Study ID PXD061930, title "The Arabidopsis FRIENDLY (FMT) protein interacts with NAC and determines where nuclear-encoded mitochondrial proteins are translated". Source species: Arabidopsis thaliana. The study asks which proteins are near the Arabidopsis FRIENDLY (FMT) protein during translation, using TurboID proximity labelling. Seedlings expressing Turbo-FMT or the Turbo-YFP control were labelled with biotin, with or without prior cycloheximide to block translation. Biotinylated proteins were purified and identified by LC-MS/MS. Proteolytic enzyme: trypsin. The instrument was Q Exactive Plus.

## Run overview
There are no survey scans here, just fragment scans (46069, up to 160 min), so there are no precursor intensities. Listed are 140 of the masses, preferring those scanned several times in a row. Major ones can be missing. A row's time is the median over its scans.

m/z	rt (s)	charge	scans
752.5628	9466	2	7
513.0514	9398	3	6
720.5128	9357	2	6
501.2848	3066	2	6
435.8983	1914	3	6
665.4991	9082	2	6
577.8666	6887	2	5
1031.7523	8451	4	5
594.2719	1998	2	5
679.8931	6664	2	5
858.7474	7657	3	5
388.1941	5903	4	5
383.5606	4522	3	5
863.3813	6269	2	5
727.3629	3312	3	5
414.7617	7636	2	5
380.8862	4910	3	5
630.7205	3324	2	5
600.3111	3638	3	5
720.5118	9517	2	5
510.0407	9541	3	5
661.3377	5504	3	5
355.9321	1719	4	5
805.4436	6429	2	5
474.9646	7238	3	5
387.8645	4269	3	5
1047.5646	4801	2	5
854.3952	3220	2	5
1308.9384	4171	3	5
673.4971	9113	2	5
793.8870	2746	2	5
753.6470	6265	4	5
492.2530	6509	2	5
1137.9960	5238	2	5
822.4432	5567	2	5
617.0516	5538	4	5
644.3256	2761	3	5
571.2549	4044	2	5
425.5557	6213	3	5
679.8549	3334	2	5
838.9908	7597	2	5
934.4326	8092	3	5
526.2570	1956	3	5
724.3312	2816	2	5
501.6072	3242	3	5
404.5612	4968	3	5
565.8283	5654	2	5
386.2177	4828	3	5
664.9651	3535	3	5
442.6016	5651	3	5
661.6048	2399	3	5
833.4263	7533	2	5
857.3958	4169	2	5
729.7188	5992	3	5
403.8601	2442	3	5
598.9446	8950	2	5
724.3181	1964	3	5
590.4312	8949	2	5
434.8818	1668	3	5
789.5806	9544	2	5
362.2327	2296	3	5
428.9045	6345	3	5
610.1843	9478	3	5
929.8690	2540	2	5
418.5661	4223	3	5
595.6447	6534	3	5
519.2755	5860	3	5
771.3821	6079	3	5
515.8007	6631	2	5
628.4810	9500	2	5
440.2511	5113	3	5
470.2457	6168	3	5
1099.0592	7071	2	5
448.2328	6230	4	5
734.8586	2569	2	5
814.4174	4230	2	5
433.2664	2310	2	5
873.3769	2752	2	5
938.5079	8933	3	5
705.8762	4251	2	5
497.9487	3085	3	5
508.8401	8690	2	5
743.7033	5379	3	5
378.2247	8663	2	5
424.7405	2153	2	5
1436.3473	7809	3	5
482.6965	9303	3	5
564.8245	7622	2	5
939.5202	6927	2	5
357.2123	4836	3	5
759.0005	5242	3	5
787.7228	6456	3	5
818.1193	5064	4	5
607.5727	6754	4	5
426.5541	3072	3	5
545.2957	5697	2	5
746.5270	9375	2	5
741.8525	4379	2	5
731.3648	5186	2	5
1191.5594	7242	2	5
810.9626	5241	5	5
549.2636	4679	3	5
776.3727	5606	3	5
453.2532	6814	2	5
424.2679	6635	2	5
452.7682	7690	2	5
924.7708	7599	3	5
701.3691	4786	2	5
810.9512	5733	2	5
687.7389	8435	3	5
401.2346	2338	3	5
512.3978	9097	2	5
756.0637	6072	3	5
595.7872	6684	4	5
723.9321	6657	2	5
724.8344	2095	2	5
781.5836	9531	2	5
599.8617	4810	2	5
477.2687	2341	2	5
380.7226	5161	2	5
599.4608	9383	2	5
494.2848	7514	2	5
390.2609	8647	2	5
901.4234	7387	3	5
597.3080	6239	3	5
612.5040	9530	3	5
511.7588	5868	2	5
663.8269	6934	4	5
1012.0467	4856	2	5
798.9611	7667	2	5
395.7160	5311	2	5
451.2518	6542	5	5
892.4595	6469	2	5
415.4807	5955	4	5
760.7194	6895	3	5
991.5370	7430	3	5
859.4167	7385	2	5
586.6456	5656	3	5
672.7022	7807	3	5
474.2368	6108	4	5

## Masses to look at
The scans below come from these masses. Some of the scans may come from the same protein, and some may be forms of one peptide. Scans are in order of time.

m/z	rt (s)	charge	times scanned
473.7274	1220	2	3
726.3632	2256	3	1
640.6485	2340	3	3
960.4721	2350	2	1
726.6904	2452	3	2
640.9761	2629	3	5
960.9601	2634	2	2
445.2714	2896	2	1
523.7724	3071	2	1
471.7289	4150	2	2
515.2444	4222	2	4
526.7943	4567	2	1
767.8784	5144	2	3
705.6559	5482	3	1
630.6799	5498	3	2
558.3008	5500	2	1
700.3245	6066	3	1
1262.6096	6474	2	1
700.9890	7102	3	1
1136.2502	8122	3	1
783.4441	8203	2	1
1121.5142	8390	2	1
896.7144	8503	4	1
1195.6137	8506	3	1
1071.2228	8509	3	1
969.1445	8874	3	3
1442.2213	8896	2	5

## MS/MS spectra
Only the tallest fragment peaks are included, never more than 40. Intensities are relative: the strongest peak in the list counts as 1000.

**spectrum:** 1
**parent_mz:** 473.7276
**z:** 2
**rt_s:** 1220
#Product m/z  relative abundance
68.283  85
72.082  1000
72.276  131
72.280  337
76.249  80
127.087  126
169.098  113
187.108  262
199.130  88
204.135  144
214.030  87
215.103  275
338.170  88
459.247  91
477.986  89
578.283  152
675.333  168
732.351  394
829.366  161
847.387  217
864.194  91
Peaks accounted for: 204.14 = y2 | 578.28 = y6 | 675.33 = y7 | 338.17 = y7 2+ | 732.35 = y8 | 847.39 = y9 | 215.10 = b2 | 829.37 = y9-H2O | 187.11 = a2 | 72.08 = Imm-V
Rank 1: VDGPSSAEGK
Match probability: 99%
Other candidates: none
Protein: Biotin carboxyl carrier protein of acetyl-CoA carboxylase 1, chloroplastic (BCCP1, Q42533)

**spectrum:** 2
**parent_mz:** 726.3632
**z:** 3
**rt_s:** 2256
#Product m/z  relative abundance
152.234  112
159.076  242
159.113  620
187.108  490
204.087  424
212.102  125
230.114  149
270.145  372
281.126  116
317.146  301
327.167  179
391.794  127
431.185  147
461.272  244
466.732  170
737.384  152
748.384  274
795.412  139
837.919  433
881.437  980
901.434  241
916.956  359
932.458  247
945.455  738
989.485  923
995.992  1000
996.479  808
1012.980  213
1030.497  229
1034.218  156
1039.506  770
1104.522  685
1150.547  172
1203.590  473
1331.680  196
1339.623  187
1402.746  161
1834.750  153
Peaks accounted for: 461.27 = y4 | 748.38 = y7 | 932.46 = y9 | 466.73 = y9 2+ | 989.49 = y10 | 1104.52 = y11 | 1203.59 = y12 | 1331.68 = y13 | 737.38 = y15 2+ | 837.92 = y17 2+ | 881.44 = y18 2+ | 916.96 = y19 2+ | 945.46 = y20 2+ | 995.99 = y21 2+ | 1039.51 = y22 2+ | 187.11 = b2 | 1030.50 = y22-H2O 2+ | 270.15 = b3-H2O | 327.17 = b4-H2O | 159.11 = a2 | 159.08 = TG internal | 212.10 = TGA-H2O internal | 230.11 = TGA internal | 317.15 = STGA internal
Rank 1: VSTGASSNAAKVDGPSSAEGKEK
Match probability: 99%
Other candidates: none
Protein: Biotin carboxyl carrier protein of acetyl-CoA carboxylase 1, chloroplastic (BCCP1, Q42533)

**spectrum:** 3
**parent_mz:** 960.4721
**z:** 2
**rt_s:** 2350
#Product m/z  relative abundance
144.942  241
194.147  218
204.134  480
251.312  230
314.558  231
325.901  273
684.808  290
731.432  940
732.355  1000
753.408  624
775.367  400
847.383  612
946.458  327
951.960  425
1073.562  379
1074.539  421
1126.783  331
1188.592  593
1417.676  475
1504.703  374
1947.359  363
Against scan 2, the neutral mass is about 257.14 Da lighter. Moved by the same mass: that scan's y4 to 204.13 (y2 here), y10 to 732.36 (y8 here), y11 to 847.38 (y9 here), y12 to 946.46 (y10 here), y13 to 1074.54 (y11 here).
Peaks accounted for: 204.13 = y2 | 732.36 = y8 | 847.38 = y9 | 946.46 = y10 | 1074.54 = y11 | 1417.68 = y15 | 1504.70 = y16 | 775.37 = b9 | 1073.56 = b12 | 1188.59 = b13 | 951.96 = parent-NH3 2+
Rank 1: VSTGASSNAAKVDGPSSAEGK
Match probability: 90%
Other candidates: none
Protein: Biotin carboxyl carrier protein of acetyl-CoA carboxylase 1, chloroplastic (BCCP1, Q42533)

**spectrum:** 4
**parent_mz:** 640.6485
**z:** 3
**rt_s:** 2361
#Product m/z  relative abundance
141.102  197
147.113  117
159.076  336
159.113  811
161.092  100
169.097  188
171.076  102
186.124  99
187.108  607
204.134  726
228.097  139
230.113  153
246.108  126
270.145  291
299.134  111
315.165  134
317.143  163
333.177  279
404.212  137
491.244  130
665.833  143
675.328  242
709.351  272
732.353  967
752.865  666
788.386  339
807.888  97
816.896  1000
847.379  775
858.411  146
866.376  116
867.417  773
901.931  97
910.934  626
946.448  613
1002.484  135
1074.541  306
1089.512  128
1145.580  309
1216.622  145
The same neutral mass as scan 3, at another charge and at about the same time. Shared peaks include that scan's y2, y8, y9, y10 and y11.
Peaks accounted for: 147.11 = y1 | 204.13 = y2 | 333.18 = y3 | 404.21 = y4 | 491.24 = y5 | 675.33 = y7 | 732.35 = y8 | 847.38 = y9 | 946.45 = y10 | 1074.54 = y11 | 1145.58 = y12 | 1216.62 = y13 | 665.83 = y14 2+ | 709.35 = y15 2+ | 752.87 = y16 2+ | 788.39 = y17 2+ | 816.90 = y18 2+ | 867.42 = y19 2+ | 910.93 = y20 2+ | 187.11 = b2 | 186.12 = y2-H2O | 315.17 = y3-H2O | 807.89 = y18-H2O 2+ | 858.41 = y19-H2O 2+ | 901.93 = y20-H2O 2+ | 169.10 = b2-H2O | 270.15 = b3-H2O | 159.11 = a2 | 159.08 = TG internal | 228.10 = STG-H2O internal | 230.11 = TGA internal | 246.11 = STG internal | 317.14 = STGA internal
Rank 1: VSTGASSNAAKVDGPSSAEGK
Match probability: 99%
Other candidates: none
Protein: Biotin carboxyl carrier protein of acetyl-CoA carboxylase 1, chloroplastic (BCCP1, Q42533)

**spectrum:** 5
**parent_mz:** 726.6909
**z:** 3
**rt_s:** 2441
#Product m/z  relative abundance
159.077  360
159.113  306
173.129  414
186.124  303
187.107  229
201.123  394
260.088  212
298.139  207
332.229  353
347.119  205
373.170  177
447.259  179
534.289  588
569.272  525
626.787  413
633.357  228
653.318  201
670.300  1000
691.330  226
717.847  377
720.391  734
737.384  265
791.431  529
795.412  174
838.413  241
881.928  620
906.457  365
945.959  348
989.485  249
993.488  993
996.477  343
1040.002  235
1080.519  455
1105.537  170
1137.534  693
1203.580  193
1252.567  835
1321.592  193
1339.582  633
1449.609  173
Against scan 2, the neutral mass is about 0.98 Da heavier. Recurring here: scan 2's b2, y10, y12 and y15 2+. Shifted by that mass, divided by the ion's charge: scan 2's y17 2+ to 838.41, y18 2+ to 881.93, y20 2+ to 945.96, y21 2+ to 996.48, y22 2+ to 1040.00.
Peaks accounted for: 989.49 = y10 | 1203.58 = y12 | 737.38 = y15 2+ | 838.41 = y17 2+ | 881.93 = y18 2+ | 945.96 = y20 2+ | 996.48 = y21 2+ | 1040.00 = y22 2+ | 187.11 = b2 | 159.11 = a2
Rank 1: VSTGASSN(+0.98)AAKVDGPSSAEGKEK
Match probability: 90%
Other candidates: none
Protein: Biotin carboxyl carrier protein of acetyl-CoA carboxylase 1, chloroplastic (BCCP1, Q42533)

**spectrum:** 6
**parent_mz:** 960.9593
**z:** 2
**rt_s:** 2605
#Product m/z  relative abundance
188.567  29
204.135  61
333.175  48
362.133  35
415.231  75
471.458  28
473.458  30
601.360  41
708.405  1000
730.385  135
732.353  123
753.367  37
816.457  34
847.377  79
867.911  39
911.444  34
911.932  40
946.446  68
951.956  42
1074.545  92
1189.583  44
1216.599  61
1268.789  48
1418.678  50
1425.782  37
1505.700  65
Compared with scan 3, this peptide measures about 0.97 Da heavier. The peaks in common include that scan's y2, y8 and y10. Moved by the same mass: that scan's b12 to 1074.55, b13 to 1189.58, y15 to 1418.68, y16 to 1505.70.
Peaks accounted for: 204.14 = y2 | 333.18 = y3 | 732.35 = y8 | 946.45 = y10 | 1216.60 = y13 | 1418.68 = y15 | 1505.70 = y16 | 753.37 = y16 2+ | 867.91 = y19 2+ | 911.44 = y20 2+ | 847.38 = b10 | 1074.55 = b12 | 1189.58 = b13 | 951.96 = parent-H2O 2+
Rank 1: VSTGASSN(+0.98)AAKVDGPSSAEGK
Match probability: 95%
Other candidates: none
Protein: Biotin carboxyl carrier protein of acetyl-CoA carboxylase 1, chloroplastic (BCCP1, Q42533)

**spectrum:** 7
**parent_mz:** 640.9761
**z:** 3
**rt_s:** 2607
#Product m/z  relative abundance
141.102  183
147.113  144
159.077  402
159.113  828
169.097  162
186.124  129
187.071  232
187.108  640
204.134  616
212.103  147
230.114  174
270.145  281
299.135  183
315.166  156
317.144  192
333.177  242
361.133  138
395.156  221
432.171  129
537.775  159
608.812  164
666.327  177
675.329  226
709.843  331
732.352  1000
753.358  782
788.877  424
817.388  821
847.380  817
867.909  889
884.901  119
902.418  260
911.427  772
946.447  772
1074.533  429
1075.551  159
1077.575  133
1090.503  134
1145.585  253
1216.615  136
Same neutral mass as scan 6, in a different charge state and at about the same time. Recurring here: that scan's y2, y3, y8, y10, y13, y16 2+, y19 2+ and y20 2+.
Peaks accounted for: 147.11 = y1 | 204.13 = y2 | 333.18 = y3 | 675.33 = y7 | 732.35 = y8 | 946.45 = y10 | 1145.59 = y12 | 1216.62 = y13 | 608.81 = y13 2+ | 666.33 = y14 2+ | 709.84 = y15 2+ | 753.36 = y16 2+ | 788.88 = y17 2+ | 817.39 = y18 2+ | 867.91 = y19 2+ | 911.43 = y20 2+ | 187.11 = b2 | 847.38 = b10 | 537.78 = b12 2+ | 186.12 = y2-H2O | 315.17 = y3-H2O | 902.42 = y20-H2O 2+ | 169.10 = b2-H2O | 270.15 = b3-H2O | 159.11 = a2 | 159.08 = TG internal | 187.07 = N(+0.98)A internal | 212.10 = TGA-H2O internal | 230.11 = TGA internal | 317.14 = STGA internal | 361.13 = ASSN(+0.98) internal
Rank 1: VSTGASSN(+0.98)AAKVDGPSSAEGK
Match probability: 99%
Other candidates: none
Protein: Biotin carboxyl carrier protein of acetyl-CoA carboxylase 1, chloroplastic (BCCP1, Q42533)

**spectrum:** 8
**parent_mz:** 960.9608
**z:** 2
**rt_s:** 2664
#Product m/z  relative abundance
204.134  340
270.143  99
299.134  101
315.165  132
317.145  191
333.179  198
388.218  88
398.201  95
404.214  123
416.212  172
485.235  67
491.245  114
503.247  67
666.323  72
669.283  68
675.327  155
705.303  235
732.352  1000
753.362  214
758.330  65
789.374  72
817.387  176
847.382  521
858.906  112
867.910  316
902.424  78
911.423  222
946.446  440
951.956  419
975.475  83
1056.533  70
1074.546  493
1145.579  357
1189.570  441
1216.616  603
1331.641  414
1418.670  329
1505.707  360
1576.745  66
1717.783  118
The same neutral mass as scan 7, at another charge. Recurring here: that scan's y10, y12, y13, y14 2+, y16 2+, y18 2+, y19 2+ and y20 2+.
Peaks accounted for: 204.13 = y2 | 333.18 = y3 | 404.21 = y4 | 491.25 = y5 | 675.33 = y7 | 732.35 = y8 | 946.45 = y10 | 1145.58 = y12 | 1216.62 = y13 | 1331.64 = y14 | 666.32 = y14 2+ | 1418.67 = y15 | 1505.71 = y16 | 753.36 = y16 2+ | 1576.75 = y17 | 817.39 = y18 2+ | 867.91 = y19 2+ | 911.42 = y20 2+ | 416.21 = b5 | 503.25 = b6 | 705.30 = b8 | 847.38 = b10 | 975.48 = b11 | 1074.55 = b12 | 1189.57 = b13 | 1717.78 = b19 | 315.17 = y3-H2O | 858.91 = y19-H2O 2+ | 902.42 = y20-H2O 2+ | 270.14 = b3-H2O | 398.20 = b5-H2O | 485.24 = b6-H2O | 758.33 = b9-H2O | 1056.53 = b12-H2O | 388.22 = a5 | 951.96 = parent-H2O 2+ | 317.15 = STGA internal
Rank 1: VSTGASSN(+0.98)AAKVDGPSSAEGK
Match probability: 99%
Other candidates: none
Protein: Biotin carboxyl carrier protein of acetyl-CoA carboxylase 1, chloroplastic (BCCP1, Q42533)

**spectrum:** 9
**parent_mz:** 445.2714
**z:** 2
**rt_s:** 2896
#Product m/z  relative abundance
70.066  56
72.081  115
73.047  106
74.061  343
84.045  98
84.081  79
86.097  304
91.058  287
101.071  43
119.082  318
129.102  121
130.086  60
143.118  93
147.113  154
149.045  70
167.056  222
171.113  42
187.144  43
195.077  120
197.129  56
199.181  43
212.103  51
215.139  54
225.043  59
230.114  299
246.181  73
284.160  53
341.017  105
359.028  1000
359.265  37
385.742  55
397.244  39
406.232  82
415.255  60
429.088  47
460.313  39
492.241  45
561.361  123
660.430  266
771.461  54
Peaks accounted for: 147.11 = y1 | 246.18 = y2 | 359.27 = y3 | 460.31 = y4 | 561.36 = y5 | 660.43 = y6 | 230.11 = b2 | 129.10 = y1-H2O | 130.09 = y1-NH3 | 771.46 = y7-NH3 | 385.74 = y7-H2O 2+ | 212.10 = b2-H2O | 74.06 = a1 | 415.26 = VTTL internal | 72.08 = Imm-V | 84.05 = Imm-Q-NH3 | 84.08 = Imm-K-NH3 | 86.10 = Imm-L/I | 101.07 = Imm-Q
Rank 1: TQVTTLVK
Match probability: 99%
Other candidates: none
Protein: Biotin carboxyl carrier protein of acetyl-CoA carboxylase 1, chloroplastic (BCCP1, Q42533)

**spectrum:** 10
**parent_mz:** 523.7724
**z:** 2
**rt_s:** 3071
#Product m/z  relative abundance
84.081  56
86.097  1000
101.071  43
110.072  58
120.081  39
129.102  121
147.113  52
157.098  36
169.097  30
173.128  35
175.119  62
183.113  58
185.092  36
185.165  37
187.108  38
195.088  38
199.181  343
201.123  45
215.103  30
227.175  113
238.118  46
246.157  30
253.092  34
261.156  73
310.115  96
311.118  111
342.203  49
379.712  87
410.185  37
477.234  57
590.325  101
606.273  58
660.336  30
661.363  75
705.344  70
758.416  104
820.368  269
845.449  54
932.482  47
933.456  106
Peaks accounted for: 147.11 = y1 | 261.16 = y2 | 477.23 = y4 | 606.27 = y5 | 705.34 = y6 | 820.37 = y7 | 933.46 = y8 | 227.18 = b2 | 342.20 = b3 | 129.10 = y1-H2O | 199.18 = a2 | 187.11 = DV-CO internal | 215.10 = DV internal | 84.08 = Imm-K-NH3 | 86.10 = Imm-L/I
Rank 1: ILDVESENK
Match probability: 99%
Other candidates: none
Protein: Myosin-14 (XI-H, F4JM19)

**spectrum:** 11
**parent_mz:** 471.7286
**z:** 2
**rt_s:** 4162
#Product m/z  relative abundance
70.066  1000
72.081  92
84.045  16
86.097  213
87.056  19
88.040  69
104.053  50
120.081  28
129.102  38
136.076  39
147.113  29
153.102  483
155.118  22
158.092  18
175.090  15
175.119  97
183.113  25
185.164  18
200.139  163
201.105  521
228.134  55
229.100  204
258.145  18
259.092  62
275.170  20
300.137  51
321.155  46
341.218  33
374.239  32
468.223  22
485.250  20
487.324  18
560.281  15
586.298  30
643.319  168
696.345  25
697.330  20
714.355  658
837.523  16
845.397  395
Peaks accounted for: 175.12 = y1 | 485.25 = y3 | 586.30 = y4 | 643.32 = y5 | 714.36 = y6 | 845.40 = y7 | 229.10 = b2 | 300.14 = b3 | 158.09 = y1-NH3 | 321.16 = y2-NH3 | 468.22 = y3-NH3 | 696.35 = y6-H2O | 697.33 = y6-NH3 | 201.11 = a2 | 70.07 = Imm-P | 104.05 = Imm-M | 120.08 = Imm-F | 136.08 = Imm-Y
Rank 1: PMAGTFYR
Match probability: 99%
Other candidates: none
Protein: Biotin carboxyl carrier protein of acetyl-CoA carboxylase 1, chloroplastic (BCCP1, Q42533) (or a close relative)

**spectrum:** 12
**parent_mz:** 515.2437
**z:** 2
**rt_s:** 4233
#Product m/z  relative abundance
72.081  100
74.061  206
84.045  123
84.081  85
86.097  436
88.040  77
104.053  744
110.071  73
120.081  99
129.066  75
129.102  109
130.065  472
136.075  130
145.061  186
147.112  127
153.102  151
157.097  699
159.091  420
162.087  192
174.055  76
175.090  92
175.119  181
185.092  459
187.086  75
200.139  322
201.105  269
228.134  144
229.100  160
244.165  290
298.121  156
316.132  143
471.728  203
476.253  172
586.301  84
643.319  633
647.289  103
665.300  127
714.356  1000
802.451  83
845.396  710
Against scan 11, this peptide measures about 87.03 Da heavier. The peaks in common include that scan's y1, y4, y5, y6 and y7. Shifted by that mass: that scan's b2 to 316.13 (b3 here).
Peaks accounted for: 175.12 = y1 | 586.30 = y4 | 643.32 = y5 | 714.36 = y6 | 845.40 = y7 | 471.73 = y8 2+ | 185.09 = b2 | 316.13 = b3 | 298.12 = b3-H2O | 157.10 = a2 | 129.07 = AG internal | 201.11 = PM-CO internal | 229.10 = PM internal | 74.06 = Imm-T | 104.05 = Imm-M | 120.08 = Imm-F | 136.08 = Imm-Y
Rank 1: SPMAGTFYR
Match probability: 99%
Other candidates: none
Protein: Biotin carboxyl carrier protein of acetyl-CoA carboxylase 1, chloroplastic (BCCP1, Q42533) (or a close relative)

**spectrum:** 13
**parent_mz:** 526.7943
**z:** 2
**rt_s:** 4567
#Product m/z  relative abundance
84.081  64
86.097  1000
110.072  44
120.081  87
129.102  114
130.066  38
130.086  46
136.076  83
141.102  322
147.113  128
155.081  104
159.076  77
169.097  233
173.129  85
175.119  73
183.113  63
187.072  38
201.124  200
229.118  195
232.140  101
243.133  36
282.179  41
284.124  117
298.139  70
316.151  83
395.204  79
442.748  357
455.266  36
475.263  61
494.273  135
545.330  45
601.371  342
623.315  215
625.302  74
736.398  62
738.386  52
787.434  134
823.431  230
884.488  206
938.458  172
Peaks accounted for: 147.11 = y1 | 601.37 = y5 | 787.43 = y7 | 884.49 = y8 | 442.75 = y8 2+ | 169.10 = b2 | 129.10 = y1-H2O | 130.09 = y1-NH3 | 141.10 = a2 | 155.08 = PG internal | 159.08 = GE-CO internal | 187.07 = GE internal | 284.12 = PGE internal | 455.27 = PPFI internal | 625.30 = PGEPPF internal | 84.08 = Imm-K-NH3 | 86.10 = Imm-L/I | 120.08 = Imm-F
Rank 1: PAPGEPPFIK
Match probability: 70%
Other candidates: none
Protein: Biotin carboxyl carrier protein of acetyl-CoA carboxylase 1, chloroplastic (BCCP1, Q42533), if the peptide is right

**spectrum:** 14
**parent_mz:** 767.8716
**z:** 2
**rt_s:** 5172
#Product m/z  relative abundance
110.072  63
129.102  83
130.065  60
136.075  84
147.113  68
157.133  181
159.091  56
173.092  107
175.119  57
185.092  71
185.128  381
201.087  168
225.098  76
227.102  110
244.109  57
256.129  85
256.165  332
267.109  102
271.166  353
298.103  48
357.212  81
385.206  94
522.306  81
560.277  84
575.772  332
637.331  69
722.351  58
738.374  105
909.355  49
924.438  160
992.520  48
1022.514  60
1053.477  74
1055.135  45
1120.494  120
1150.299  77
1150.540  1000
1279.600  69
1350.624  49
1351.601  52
Peaks accounted for: 175.12 = y1 | 522.31 = y4 | 637.33 = y5 | 738.37 = y6 | 924.44 = y8 | 1053.48 = y9 | 1150.54 = y10 | 575.77 = y10 2+ | 1279.60 = y11 | 1350.62 = y12 | 185.13 = b2 | 256.17 = b3 | 385.21 = b4 | 157.13 = a2 | 357.21 = a4 | 173.09 = AE-CO internal | 201.09 = AE internal | 227.10 = EP internal
Rank 1: ALAEPEGETDTVFR
Match probability: 99%
Other candidates: none
Protein: Phenylalanine ammonia-lyase 3 (PAL3, P45725)

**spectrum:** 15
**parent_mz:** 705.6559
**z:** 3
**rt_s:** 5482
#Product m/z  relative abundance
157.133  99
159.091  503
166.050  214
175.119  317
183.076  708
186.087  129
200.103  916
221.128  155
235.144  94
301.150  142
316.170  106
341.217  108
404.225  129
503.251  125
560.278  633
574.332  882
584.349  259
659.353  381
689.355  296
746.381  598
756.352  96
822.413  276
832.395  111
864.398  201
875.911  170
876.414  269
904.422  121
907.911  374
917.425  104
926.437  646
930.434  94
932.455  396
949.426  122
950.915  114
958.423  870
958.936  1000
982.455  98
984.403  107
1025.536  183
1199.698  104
Peaks accounted for: 175.12 = y1 | 404.23 = y3 | 574.33 = y5 | 689.36 = y6 | 746.38 = y7 | 932.46 = y8 | 756.35 = y12 2+ | 864.40 = y14 2+ | 907.91 = y15 2+ | 958.42 = y16 2+ | 200.10 = b2 | 301.15 = b3 | 832.40 = y14-CH4SO 2+ | 875.91 = y15-CH4SO 2+ | 926.44 = y16-CH4SO 2+ | 949.43 = y16-H2O 2+ | 183.08 = b2-NH3 | 159.09 = Imm-W | 876.41 = y15-CH4SO 2+ isotope
Rank 1: AQTSTDRFEM(+15.99)WGDGLQTR
Match probability: 99%
Other candidates: none
Protein: GDP-mannose 3,5-epimerase (At5g28840, Q93VR3)

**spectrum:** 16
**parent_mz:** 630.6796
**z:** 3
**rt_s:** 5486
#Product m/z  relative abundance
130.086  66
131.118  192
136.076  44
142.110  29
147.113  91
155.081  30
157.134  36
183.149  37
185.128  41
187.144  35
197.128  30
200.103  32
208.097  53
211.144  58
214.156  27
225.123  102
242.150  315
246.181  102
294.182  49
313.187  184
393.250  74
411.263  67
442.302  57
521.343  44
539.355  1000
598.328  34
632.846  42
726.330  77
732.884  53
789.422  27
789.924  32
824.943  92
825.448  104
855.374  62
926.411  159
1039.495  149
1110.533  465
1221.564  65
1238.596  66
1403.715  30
Peaks accounted for: 147.11 = y1 | 246.18 = y2 | 442.30 = y4 | 539.36 = y5 | 632.85 = y11 2+ | 732.88 = y13 2+ | 789.42 = y14 2+ | 824.94 = y15 2+ | 242.15 = b2 | 313.19 = b3 | 130.09 = y1-NH3 | 225.12 = b2-NH3 | 214.16 = a2 | 157.13 = AL-CO internal | 185.13 = AL internal | 197.13 = PV internal | 200.10 = QA internal | 294.18 = PPV internal | 393.25 = PPVV internal | 789.92 = y14 2+ isotope | 825.45 = y15 2+ isotope
Rank 1: IQALAEGRPWNDPPVVK
Match probability: 99%
Other candidates: none
Protein: Probable ADP-ribosylation factor GTPase-activating protein AGD6 (AGD6, Q9M354)

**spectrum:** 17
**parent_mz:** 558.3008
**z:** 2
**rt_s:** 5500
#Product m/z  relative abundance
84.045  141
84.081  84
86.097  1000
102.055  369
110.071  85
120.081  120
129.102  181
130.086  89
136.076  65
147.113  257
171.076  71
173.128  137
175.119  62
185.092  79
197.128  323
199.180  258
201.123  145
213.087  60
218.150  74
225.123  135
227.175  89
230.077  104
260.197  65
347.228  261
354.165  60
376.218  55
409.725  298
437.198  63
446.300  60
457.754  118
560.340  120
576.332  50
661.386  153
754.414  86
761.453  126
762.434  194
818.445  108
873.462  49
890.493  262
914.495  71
Peaks accounted for: 147.11 = y1 | 260.20 = y2 | 347.23 = y3 | 446.30 = y4 | 560.34 = y5 | 661.39 = y6 | 762.43 = y7 | 225.12 = b2 | 354.17 = b3 | 129.10 = y1-H2O | 130.09 = y1-NH3 | 873.46 = y8-H2O | 437.20 = b4-H2O | 84.05 = a1 | 197.13 = a2 | 173.13 = SL-CO internal | 201.12 = SL internal | 84.08 = Imm-K-NH3 | 86.10 = Imm-L/I | 102.06 = Imm-E
Rank 1: (-17.03)-QLETTNVSLK
Match probability: 99%
Other candidates: none
Protein: GDP-mannose 3,5-epimerase (At5g28840, Q93VR3)

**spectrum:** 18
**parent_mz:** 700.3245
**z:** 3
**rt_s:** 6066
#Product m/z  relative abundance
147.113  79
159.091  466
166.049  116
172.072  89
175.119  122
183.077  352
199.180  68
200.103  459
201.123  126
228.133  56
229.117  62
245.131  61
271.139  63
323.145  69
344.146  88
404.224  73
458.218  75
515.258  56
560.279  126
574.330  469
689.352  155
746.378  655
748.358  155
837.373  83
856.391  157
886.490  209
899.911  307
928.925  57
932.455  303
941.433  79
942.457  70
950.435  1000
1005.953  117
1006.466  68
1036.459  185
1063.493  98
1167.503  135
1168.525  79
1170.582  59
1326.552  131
Relative to scan 15, the neutral mass is about 15.99 Da lighter. Shared peaks include scan 15's b2, y1, y3, y5, y6, y7 and y8. Shifted by that mass, divided by the ion's charge: that scan's y12 2+ to 748.36, y14 2+ to 856.39, y15 2+ to 899.91, y16 2+ to 950.44.
Peaks accounted for: 175.12 = y1 | 404.22 = y3 | 574.33 = y5 | 689.35 = y6 | 746.38 = y7 | 932.46 = y8 | 1063.49 = y9 | 748.36 = y12 2+ | 856.39 = y14 2+ | 899.91 = y15 2+ | 950.44 = y16 2+ | 200.10 = b2 | 1036.46 = b9 | 1167.50 = b10 | 458.22 = y8-NH3 2+ | 941.43 = y16-H2O 2+ | 1005.95 = y17-NH3 2+ | 183.08 = b2-NH3 | 159.09 = Imm-W
Rank 1: AQTSTDRFEMWGDGLQTR
Match probability: 99%
Other candidates: none
Protein: GDP-mannose 3,5-epimerase (At5g28840, Q93VR3)

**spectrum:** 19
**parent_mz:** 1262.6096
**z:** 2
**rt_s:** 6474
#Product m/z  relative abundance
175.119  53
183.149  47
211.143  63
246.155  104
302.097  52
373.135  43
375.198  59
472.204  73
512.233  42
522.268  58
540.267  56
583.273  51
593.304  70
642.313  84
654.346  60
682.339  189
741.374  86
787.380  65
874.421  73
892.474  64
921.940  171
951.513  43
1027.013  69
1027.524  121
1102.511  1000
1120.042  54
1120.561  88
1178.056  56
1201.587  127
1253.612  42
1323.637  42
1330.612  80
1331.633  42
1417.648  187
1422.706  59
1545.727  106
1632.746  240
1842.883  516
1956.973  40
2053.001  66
Peaks accounted for: -
Rank 1: unidentified

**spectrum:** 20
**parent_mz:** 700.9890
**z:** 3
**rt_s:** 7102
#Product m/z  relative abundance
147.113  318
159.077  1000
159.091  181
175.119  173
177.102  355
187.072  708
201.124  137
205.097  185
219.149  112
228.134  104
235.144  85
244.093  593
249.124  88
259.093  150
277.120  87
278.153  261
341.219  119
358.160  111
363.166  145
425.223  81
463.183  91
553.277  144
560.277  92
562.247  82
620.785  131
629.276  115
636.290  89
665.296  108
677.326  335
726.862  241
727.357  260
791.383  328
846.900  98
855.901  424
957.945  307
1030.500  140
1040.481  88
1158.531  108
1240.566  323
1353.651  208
Peaks accounted for: 147.11 = y1 | 278.15 = y2 | 425.22 = y3 | 553.28 = y4 | 1040.48 = y8 | 1240.57 = y10 | 620.79 = y10 2+ | 1353.65 = y11 | 677.33 = y11 2+ | 726.86 = y12 2+ | 791.38 = y13 2+ | 855.90 = y14 2+ | 957.95 = y16 2+ | 187.07 = b2 | 244.09 = b3 | 846.90 = y14-H2O 2+ | 159.08 = a2 | 177.10 = GF-CO internal | 205.10 = GF internal | 249.12 = FE-CO internal | 259.09 = EE internal | 277.12 = FE internal | 358.16 = EEV internal | 463.18 = GFEE internal | 727.36 = y12 2+ isotope
Rank 1: DAGFEEVIAEDRTDQFMK
Match probability: 99%
Other candidates: none
Protein: Phosphoethanolamine N-methyltransferase 3 (NMT3, Q9C6B9)

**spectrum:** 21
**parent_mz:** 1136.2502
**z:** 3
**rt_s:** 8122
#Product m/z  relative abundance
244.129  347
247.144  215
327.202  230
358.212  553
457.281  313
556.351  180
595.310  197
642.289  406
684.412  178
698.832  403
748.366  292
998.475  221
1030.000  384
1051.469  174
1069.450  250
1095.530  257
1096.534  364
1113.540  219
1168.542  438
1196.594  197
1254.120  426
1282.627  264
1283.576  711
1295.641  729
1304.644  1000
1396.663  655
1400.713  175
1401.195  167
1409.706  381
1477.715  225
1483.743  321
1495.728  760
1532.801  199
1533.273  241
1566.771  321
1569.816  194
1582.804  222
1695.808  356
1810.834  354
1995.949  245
Peaks accounted for: 244.13 = y2 | 1582.80 = y30 2+ | 1168.54 = b11 | 1283.58 = b12 | 642.29 = b12 2+ | 1396.66 = b13 | 698.83 = b13 2+ | 1495.73 = b14 | 748.37 = b14 2+ | 1566.77 = b15 | 1695.81 = b16 | 1810.83 = b17 | 1995.95 = b19 | 998.48 = b19 2+ | 1096.53 = b21 2+ | 1196.59 = b23 2+ | 1254.12 = b24 2+ | 1304.64 = b25 2+ | 1409.71 = b27 2+ | 1051.47 = b10-H2O | 1477.72 = b14-H2O | 1295.64 = b25-H2O 2+ | 1400.71 = b27-H2O 2+ | 1401.20 = b27-NH3 2+ | 247.14 = FV internal | 327.20 = VVQ internal | 358.21 = PLF internal | 457.28 = PLFV internal | 556.35 = PLFVV internal | 684.41 = PLFVVQ internal
Rank 1: EIESDHTGTVVDIVAEDGKPVSLDTPLFVVQP
Match probability: 99%
Other candidates: none
Protein: Biotin carboxyl carrier protein of acetyl-CoA carboxylase 1, chloroplastic (BCCP1, Q42533)

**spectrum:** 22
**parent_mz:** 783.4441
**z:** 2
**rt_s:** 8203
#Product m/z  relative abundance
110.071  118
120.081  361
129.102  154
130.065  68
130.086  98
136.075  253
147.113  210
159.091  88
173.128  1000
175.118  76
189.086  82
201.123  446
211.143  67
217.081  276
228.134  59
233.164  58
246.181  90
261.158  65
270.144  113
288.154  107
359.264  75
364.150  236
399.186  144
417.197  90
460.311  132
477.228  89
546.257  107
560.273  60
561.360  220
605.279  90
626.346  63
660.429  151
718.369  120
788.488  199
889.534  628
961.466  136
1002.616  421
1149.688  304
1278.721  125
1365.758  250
Compared with scan 9, this peptide measures about 676.35 Da heavier. Shared peaks include that scan's y1, y2, y3, y4, y5 and y6.
Peaks accounted for: 147.11 = y1 | 246.18 = y2 | 359.26 = y3 | 460.31 = y4 | 561.36 = y5 | 660.43 = y6 | 788.49 = y7 | 889.53 = y8 | 1002.62 = y9 | 1149.69 = y10 | 1278.72 = y11 | 1365.76 = y12 | 201.12 = b2 | 288.15 = b3 | 417.20 = b4 | 129.10 = y1-H2O | 130.09 = y1-NH3 | 270.14 = b3-H2O | 399.19 = b4-H2O | 546.26 = b5-H2O | 173.13 = a2 | 189.09 = SE-CO internal | 217.08 = SE internal | 228.13 = QV internal | 233.16 = FL-CO internal | 261.16 = FL internal | 364.15 = SEF internal | 120.08 = Imm-F
Rank 1: SISEFLTQVTTLVK
Match probability: 99%
Other candidates: none
Protein: Biotin carboxyl carrier protein of acetyl-CoA carboxylase 1, chloroplastic (BCCP1, Q42533)

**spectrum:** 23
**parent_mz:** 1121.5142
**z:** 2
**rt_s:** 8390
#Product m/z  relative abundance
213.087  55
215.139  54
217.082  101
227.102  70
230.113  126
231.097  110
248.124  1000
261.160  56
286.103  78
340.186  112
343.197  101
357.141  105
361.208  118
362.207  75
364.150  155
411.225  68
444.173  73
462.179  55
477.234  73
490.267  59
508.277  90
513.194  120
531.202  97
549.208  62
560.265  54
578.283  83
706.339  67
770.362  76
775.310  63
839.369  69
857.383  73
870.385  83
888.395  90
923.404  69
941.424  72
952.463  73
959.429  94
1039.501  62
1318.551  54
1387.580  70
Peaks accounted for: 248.12 = y2 | 361.21 = y3 | 508.28 = y4 | 217.08 = b2 | 462.18 = b5 | 549.21 = b6 | 775.31 = b8 | 888.40 = b9 | 959.43 = b10 | 1318.55 = b13 | 230.11 = y2-H2O | 231.10 = y2-NH3 | 343.20 = y3-H2O | 490.27 = y4-H2O | 706.34 = y6-H2O | 286.10 = b3-H2O | 357.14 = b4-H2O | 444.17 = b5-H2O | 531.20 = b6-H2O | 870.39 = b9-H2O | 941.42 = b10-H2O | 1387.58 = b14-H2O | 215.14 = LT internal | 227.10 = PE internal | 261.16 = FL internal | 340.19 = PEL internal | 362.21 = FLT internal | 364.15 = SEF internal | 411.23 = PELA internal | 477.23 = ISEF internal
Rank 1: ESSASSPELATEESISEFLTQ
Match probability: 99%
Other candidates: none
Protein: Biotin carboxyl carrier protein of acetyl-CoA carboxylase 1, chloroplastic (BCCP1, Q42533)

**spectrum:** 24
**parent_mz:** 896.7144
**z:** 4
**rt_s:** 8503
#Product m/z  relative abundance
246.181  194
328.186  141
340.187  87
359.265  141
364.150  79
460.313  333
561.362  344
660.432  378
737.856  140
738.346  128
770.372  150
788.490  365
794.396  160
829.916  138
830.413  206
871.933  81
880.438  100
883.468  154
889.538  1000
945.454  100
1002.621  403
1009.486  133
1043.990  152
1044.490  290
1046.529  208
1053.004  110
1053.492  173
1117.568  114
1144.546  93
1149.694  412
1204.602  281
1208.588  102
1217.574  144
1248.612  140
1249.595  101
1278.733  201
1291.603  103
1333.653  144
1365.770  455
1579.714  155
Peaks accounted for: 246.18 = y2 | 359.27 = y3 | 460.31 = y4 | 561.36 = y5 | 660.43 = y6 | 788.49 = y7 | 889.54 = y8 | 1002.62 = y9 | 1149.69 = y10 | 1278.73 = y11 | 1365.77 = y12 | 1248.61 = b12 | 737.86 = b14 2+ | 794.40 = b15 2+ | 829.92 = b16 2+ | 880.44 = b17 2+ | 1009.49 = b19 2+ | 1053.00 = b20 2+ | 1217.57 = b23 2+ | 1144.55 = b11-NH3 | 871.93 = b17-NH3 2+ | 1043.99 = b20-H2O 2+ | 1044.49 = b20-NH3 2+ | 1208.59 = b23-H2O 2+ | 340.19 = PEL internal | 364.15 = SEF internal | 830.41 = b16 2+ isotope
Rank 1: EKNSLKESSASSPELATEESISEFLTQVTTLVK as its M+1 isotope
Match probability: 99%
Other candidates: none
Protein: Biotin carboxyl carrier protein of acetyl-CoA carboxylase 1, chloroplastic (BCCP1, Q42533)

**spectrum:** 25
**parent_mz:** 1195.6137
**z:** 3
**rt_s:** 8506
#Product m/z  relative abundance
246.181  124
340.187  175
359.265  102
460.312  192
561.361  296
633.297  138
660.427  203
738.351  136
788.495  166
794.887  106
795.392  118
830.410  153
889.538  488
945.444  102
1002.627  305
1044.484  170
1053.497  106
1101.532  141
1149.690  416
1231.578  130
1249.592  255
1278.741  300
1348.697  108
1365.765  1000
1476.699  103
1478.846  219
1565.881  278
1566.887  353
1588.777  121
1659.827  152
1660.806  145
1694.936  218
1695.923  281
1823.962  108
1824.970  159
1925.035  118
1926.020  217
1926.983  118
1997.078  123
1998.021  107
Peaks accounted for: 246.18 = y2 | 359.27 = y3 | 460.31 = y4 | 561.36 = y5 | 660.43 = y6 | 788.50 = y7 | 889.54 = y8 | 1002.63 = y9 | 1149.69 = y10 | 1278.74 = y11 | 1365.77 = y12 | 1478.85 = y13 | 1565.88 = y14 | 1694.94 = y15 | 1823.96 = y16 | 1925.04 = y17 | 830.41 = b7 | 1249.59 = b12 | 738.35 = b14 2+ | 1588.78 = b15 | 794.89 = b15 2+ | 1659.83 = b16 | 945.44 = b18 2+ | 1053.50 = b20 2+ | 1231.58 = b12-H2O | 1044.48 = b20-H2O 2+ | 1101.53 = b21-NH3 2+ | 1660.81 = b31-H2O 2+ | 340.19 = PEL internal | 795.39 = b15 2+ isotope | 1566.89 = y14 isotope | 1824.97 = y16 isotope
Rank 1: EKN(+0.98)SLKESSASSPELATEESISEFLTQVTTLVK as its M+1 isotope
Match probability: 90%
Other candidates: none
Protein: Biotin carboxyl carrier protein of acetyl-CoA carboxylase 1, chloroplastic (BCCP1, Q42533)

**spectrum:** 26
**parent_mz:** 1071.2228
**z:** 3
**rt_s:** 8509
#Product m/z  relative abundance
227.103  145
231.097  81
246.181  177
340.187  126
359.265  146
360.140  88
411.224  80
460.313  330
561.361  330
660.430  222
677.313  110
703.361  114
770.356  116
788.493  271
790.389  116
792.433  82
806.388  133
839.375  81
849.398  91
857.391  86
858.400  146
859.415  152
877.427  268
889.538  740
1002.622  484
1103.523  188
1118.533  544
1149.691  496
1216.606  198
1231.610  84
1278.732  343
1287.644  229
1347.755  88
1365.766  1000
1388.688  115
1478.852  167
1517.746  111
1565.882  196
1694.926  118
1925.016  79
Relative to scan 22, this peptide measures about 1645.77 Da heavier. Shared peaks include scan 22's y5, y6, y7, y8, y9, y10, y11 and y12.
Peaks accounted for: 246.18 = y2 | 359.27 = y3 | 460.31 = y4 | 561.36 = y5 | 660.43 = y6 | 788.49 = y7 | 889.54 = y8 | 1002.62 = y9 | 1149.69 = y10 | 1278.73 = y11 | 1365.77 = y12 | 1478.85 = y13 | 1565.88 = y14 | 1694.93 = y15 | 1925.02 = y17 | 703.36 = b7 | 790.39 = b8 | 877.43 = b9 | 1103.52 = b11 | 1216.61 = b12 | 1287.64 = b13 | 1388.69 = b14 | 1517.75 = b15 | 1347.76 = y12-H2O | 859.42 = b9-H2O | 858.40 = b17-H2O 2+ | 227.10 = PE internal | 231.10 = TE internal | 340.19 = PEL internal | 360.14 = TEE internal | 411.22 = PELA internal
Rank 1: SLKESSASSPELATEESISEFLTQVTTLVK
Match probability: 99%
Other candidates: none
Protein: Biotin carboxyl carrier protein of acetyl-CoA carboxylase 1, chloroplastic (BCCP1, Q42533)

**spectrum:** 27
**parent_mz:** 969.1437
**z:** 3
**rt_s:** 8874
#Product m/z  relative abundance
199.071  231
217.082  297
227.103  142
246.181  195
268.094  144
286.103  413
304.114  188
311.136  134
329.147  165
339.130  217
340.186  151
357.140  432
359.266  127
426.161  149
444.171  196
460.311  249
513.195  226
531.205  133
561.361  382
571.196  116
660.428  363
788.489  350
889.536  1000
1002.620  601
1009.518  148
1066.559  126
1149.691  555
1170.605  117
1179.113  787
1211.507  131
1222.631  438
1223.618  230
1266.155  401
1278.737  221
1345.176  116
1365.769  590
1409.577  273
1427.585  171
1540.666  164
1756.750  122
Against scan 26, the neutral mass is about 306.24 Da lighter. The peaks in common include scan 26's y5, y6, y7, y8, y9, y10, y11 and y12. Shifted by that mass: scan 26's b15 to 1211.51 (b12 here).
Peaks accounted for: 246.18 = y2 | 359.27 = y3 | 460.31 = y4 | 561.36 = y5 | 660.43 = y6 | 788.49 = y7 | 889.54 = y8 | 1002.62 = y9 | 1149.69 = y10 | 1278.74 = y11 | 1365.77 = y12 | 1009.52 = y18 2+ | 1179.11 = y21 2+ | 1222.63 = y22 2+ | 1266.16 = y23 2+ | 1345.18 = y25 2+ | 217.08 = b2 | 304.11 = b3 | 1211.51 = b12 | 1427.59 = b14 | 1540.67 = b15 | 1756.75 = b17 | 1170.61 = y21-NH3 2+ | 199.07 = b2-H2O | 286.10 = b3-H2O | 357.14 = b4-H2O | 444.17 = b5-H2O | 531.21 = b6-H2O | 1409.58 = b14-H2O | 227.10 = PE internal | 340.19 = PEL internal
Rank 1: ESSASSPELATEESISEFLTQVTTLVK plus a sodium ion in place of a proton (+21.982 Da), site not determined
Match probability: 90%
Other candidates: none
Protein: Biotin carboxyl carrier protein of acetyl-CoA carboxylase 1, chloroplastic (BCCP1, Q42533)

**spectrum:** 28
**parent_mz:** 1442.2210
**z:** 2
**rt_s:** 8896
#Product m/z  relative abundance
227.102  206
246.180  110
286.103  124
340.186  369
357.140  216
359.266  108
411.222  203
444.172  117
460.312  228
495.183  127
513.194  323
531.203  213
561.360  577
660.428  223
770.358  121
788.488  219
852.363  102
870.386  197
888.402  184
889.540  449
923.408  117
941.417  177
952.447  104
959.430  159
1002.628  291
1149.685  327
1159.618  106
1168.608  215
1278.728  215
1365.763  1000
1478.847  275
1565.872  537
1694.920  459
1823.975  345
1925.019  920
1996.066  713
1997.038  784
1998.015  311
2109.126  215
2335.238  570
Relative to scan 27, this peptide measures about 21.98 Da lighter. Recurring here: that scan's y5, y6, y7, y8, y9, y10, y11 and y12.
Peaks accounted for: 246.18 = y2 | 359.27 = y3 | 460.31 = y4 | 561.36 = y5 | 660.43 = y6 | 788.49 = y7 | 889.54 = y8 | 1002.63 = y9 | 1149.69 = y10 | 1278.73 = y11 | 1365.76 = y12 | 1478.85 = y13 | 1565.87 = y14 | 1694.92 = y15 | 1823.98 = y16 | 1925.02 = y17 | 1996.07 = y18 | 2109.13 = y19 | 2335.24 = y21 | 888.40 = b9 | 959.43 = b10 | 1159.62 = y21-NH3 2+ | 286.10 = b3-H2O | 357.14 = b4-H2O | 444.17 = b5-H2O | 531.20 = b6-H2O | 870.39 = b9-H2O | 941.42 = b10-H2O | 227.10 = PE internal | 340.19 = PEL internal | 411.22 = PELA internal
Rank 1: ESSASSPELATEESISEFLTQVTTLVK
Match probability: 99%
Other candidates: none
Protein: Biotin carboxyl carrier protein of acetyl-CoA carboxylase 1, chloroplastic (BCCP1, Q42533)

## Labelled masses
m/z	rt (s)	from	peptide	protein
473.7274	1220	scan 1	VDGPSSAEGK	BCCP1
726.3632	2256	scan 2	VSTGASSNAAKVDGPSSAEGKEK	BCCP1
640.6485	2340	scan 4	VSTGASSNAAKVDGPSSAEGK	BCCP1
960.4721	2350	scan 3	VSTGASSNAAKVDGPSSAEGK	BCCP1
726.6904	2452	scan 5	VSTGASSN(+0.98)AAKVDGPSSAEGKEK	BCCP1
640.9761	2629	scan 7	VSTGASSN(+0.98)AAKVDGPSSAEGK	BCCP1
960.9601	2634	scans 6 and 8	VSTGASSN(+0.98)AAKVDGPSSAEGK	BCCP1
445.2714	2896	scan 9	TQVTTLVK	BCCP1
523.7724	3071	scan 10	ILDVESENK	XI-H
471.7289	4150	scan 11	PMAGTFYR	BCCP1 (or a close relative)
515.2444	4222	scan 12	SPMAGTFYR	BCCP1 (or a close relative)
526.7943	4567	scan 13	PAPGEPPFIK (uncertain)	BCCP1, if the peptide is right
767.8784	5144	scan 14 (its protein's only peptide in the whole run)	ALAEPEGETDTVFR	PAL3 (rests on one peptide)
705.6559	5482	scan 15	AQTSTDRFEM(+15.99)WGDGLQTR	At5g28840
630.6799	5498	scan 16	IQALAEGRPWNDPPVVK	AGD6
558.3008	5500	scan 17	(-17.03)-QLETTNVSLK	At5g28840
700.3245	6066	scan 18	AQTSTDRFEMWGDGLQTR	At5g28840
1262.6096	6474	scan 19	no label	-
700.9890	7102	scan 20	DAGFEEVIAEDRTDQFMK	NMT3
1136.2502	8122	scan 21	EIESDHTGTVVDIVAEDGKPVSLDTPLFVVQP	BCCP1
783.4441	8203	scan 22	SISEFLTQVTTLVK	BCCP1
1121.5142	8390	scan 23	ESSASSPELATEESISEFLTQ	BCCP1
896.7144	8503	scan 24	EKNSLKESSASSPELATEESISEFLTQVTTLVK as its M+1 isotope	BCCP1
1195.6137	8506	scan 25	EKN(+0.98)SLKESSASSPELATEESISEFLTQVTTLVK as its M+1 isotope	BCCP1
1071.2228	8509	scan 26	SLKESSASSPELATEESISEFLTQVTTLVK	BCCP1
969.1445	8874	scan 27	ESSASSPELATEESISEFLTQVTTLVK, carrying a sodium ion in place of a proton (+21.982 Da) at an undetermined site	BCCP1
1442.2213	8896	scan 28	ESSASSPELATEESISEFLTQVTTLVK	BCCP1

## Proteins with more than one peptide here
- Scans 1, 2, 3, 4, 5, 6, 7, 8, 9, 11, 12, 21, 22, 23, 24, 25, 26, 27 and 28: 12 peptides of Biotin carboxyl carrier protein of acetyl-CoA carboxylase 1, chloroplastic (BCCP1, Q42533). These scans cover residues 67-120, 208-216 and 249-280 of its 280 residues. 2 of the peptides could also come from a close relative. Scan 13 may belong here too.
- Scans 15, 17 and 18: 2 peptides of GDP-mannose 3,5-epimerase (At5g28840, Q93VR3). These scans cover residues 152-161 and 226-243 of its 377 residues.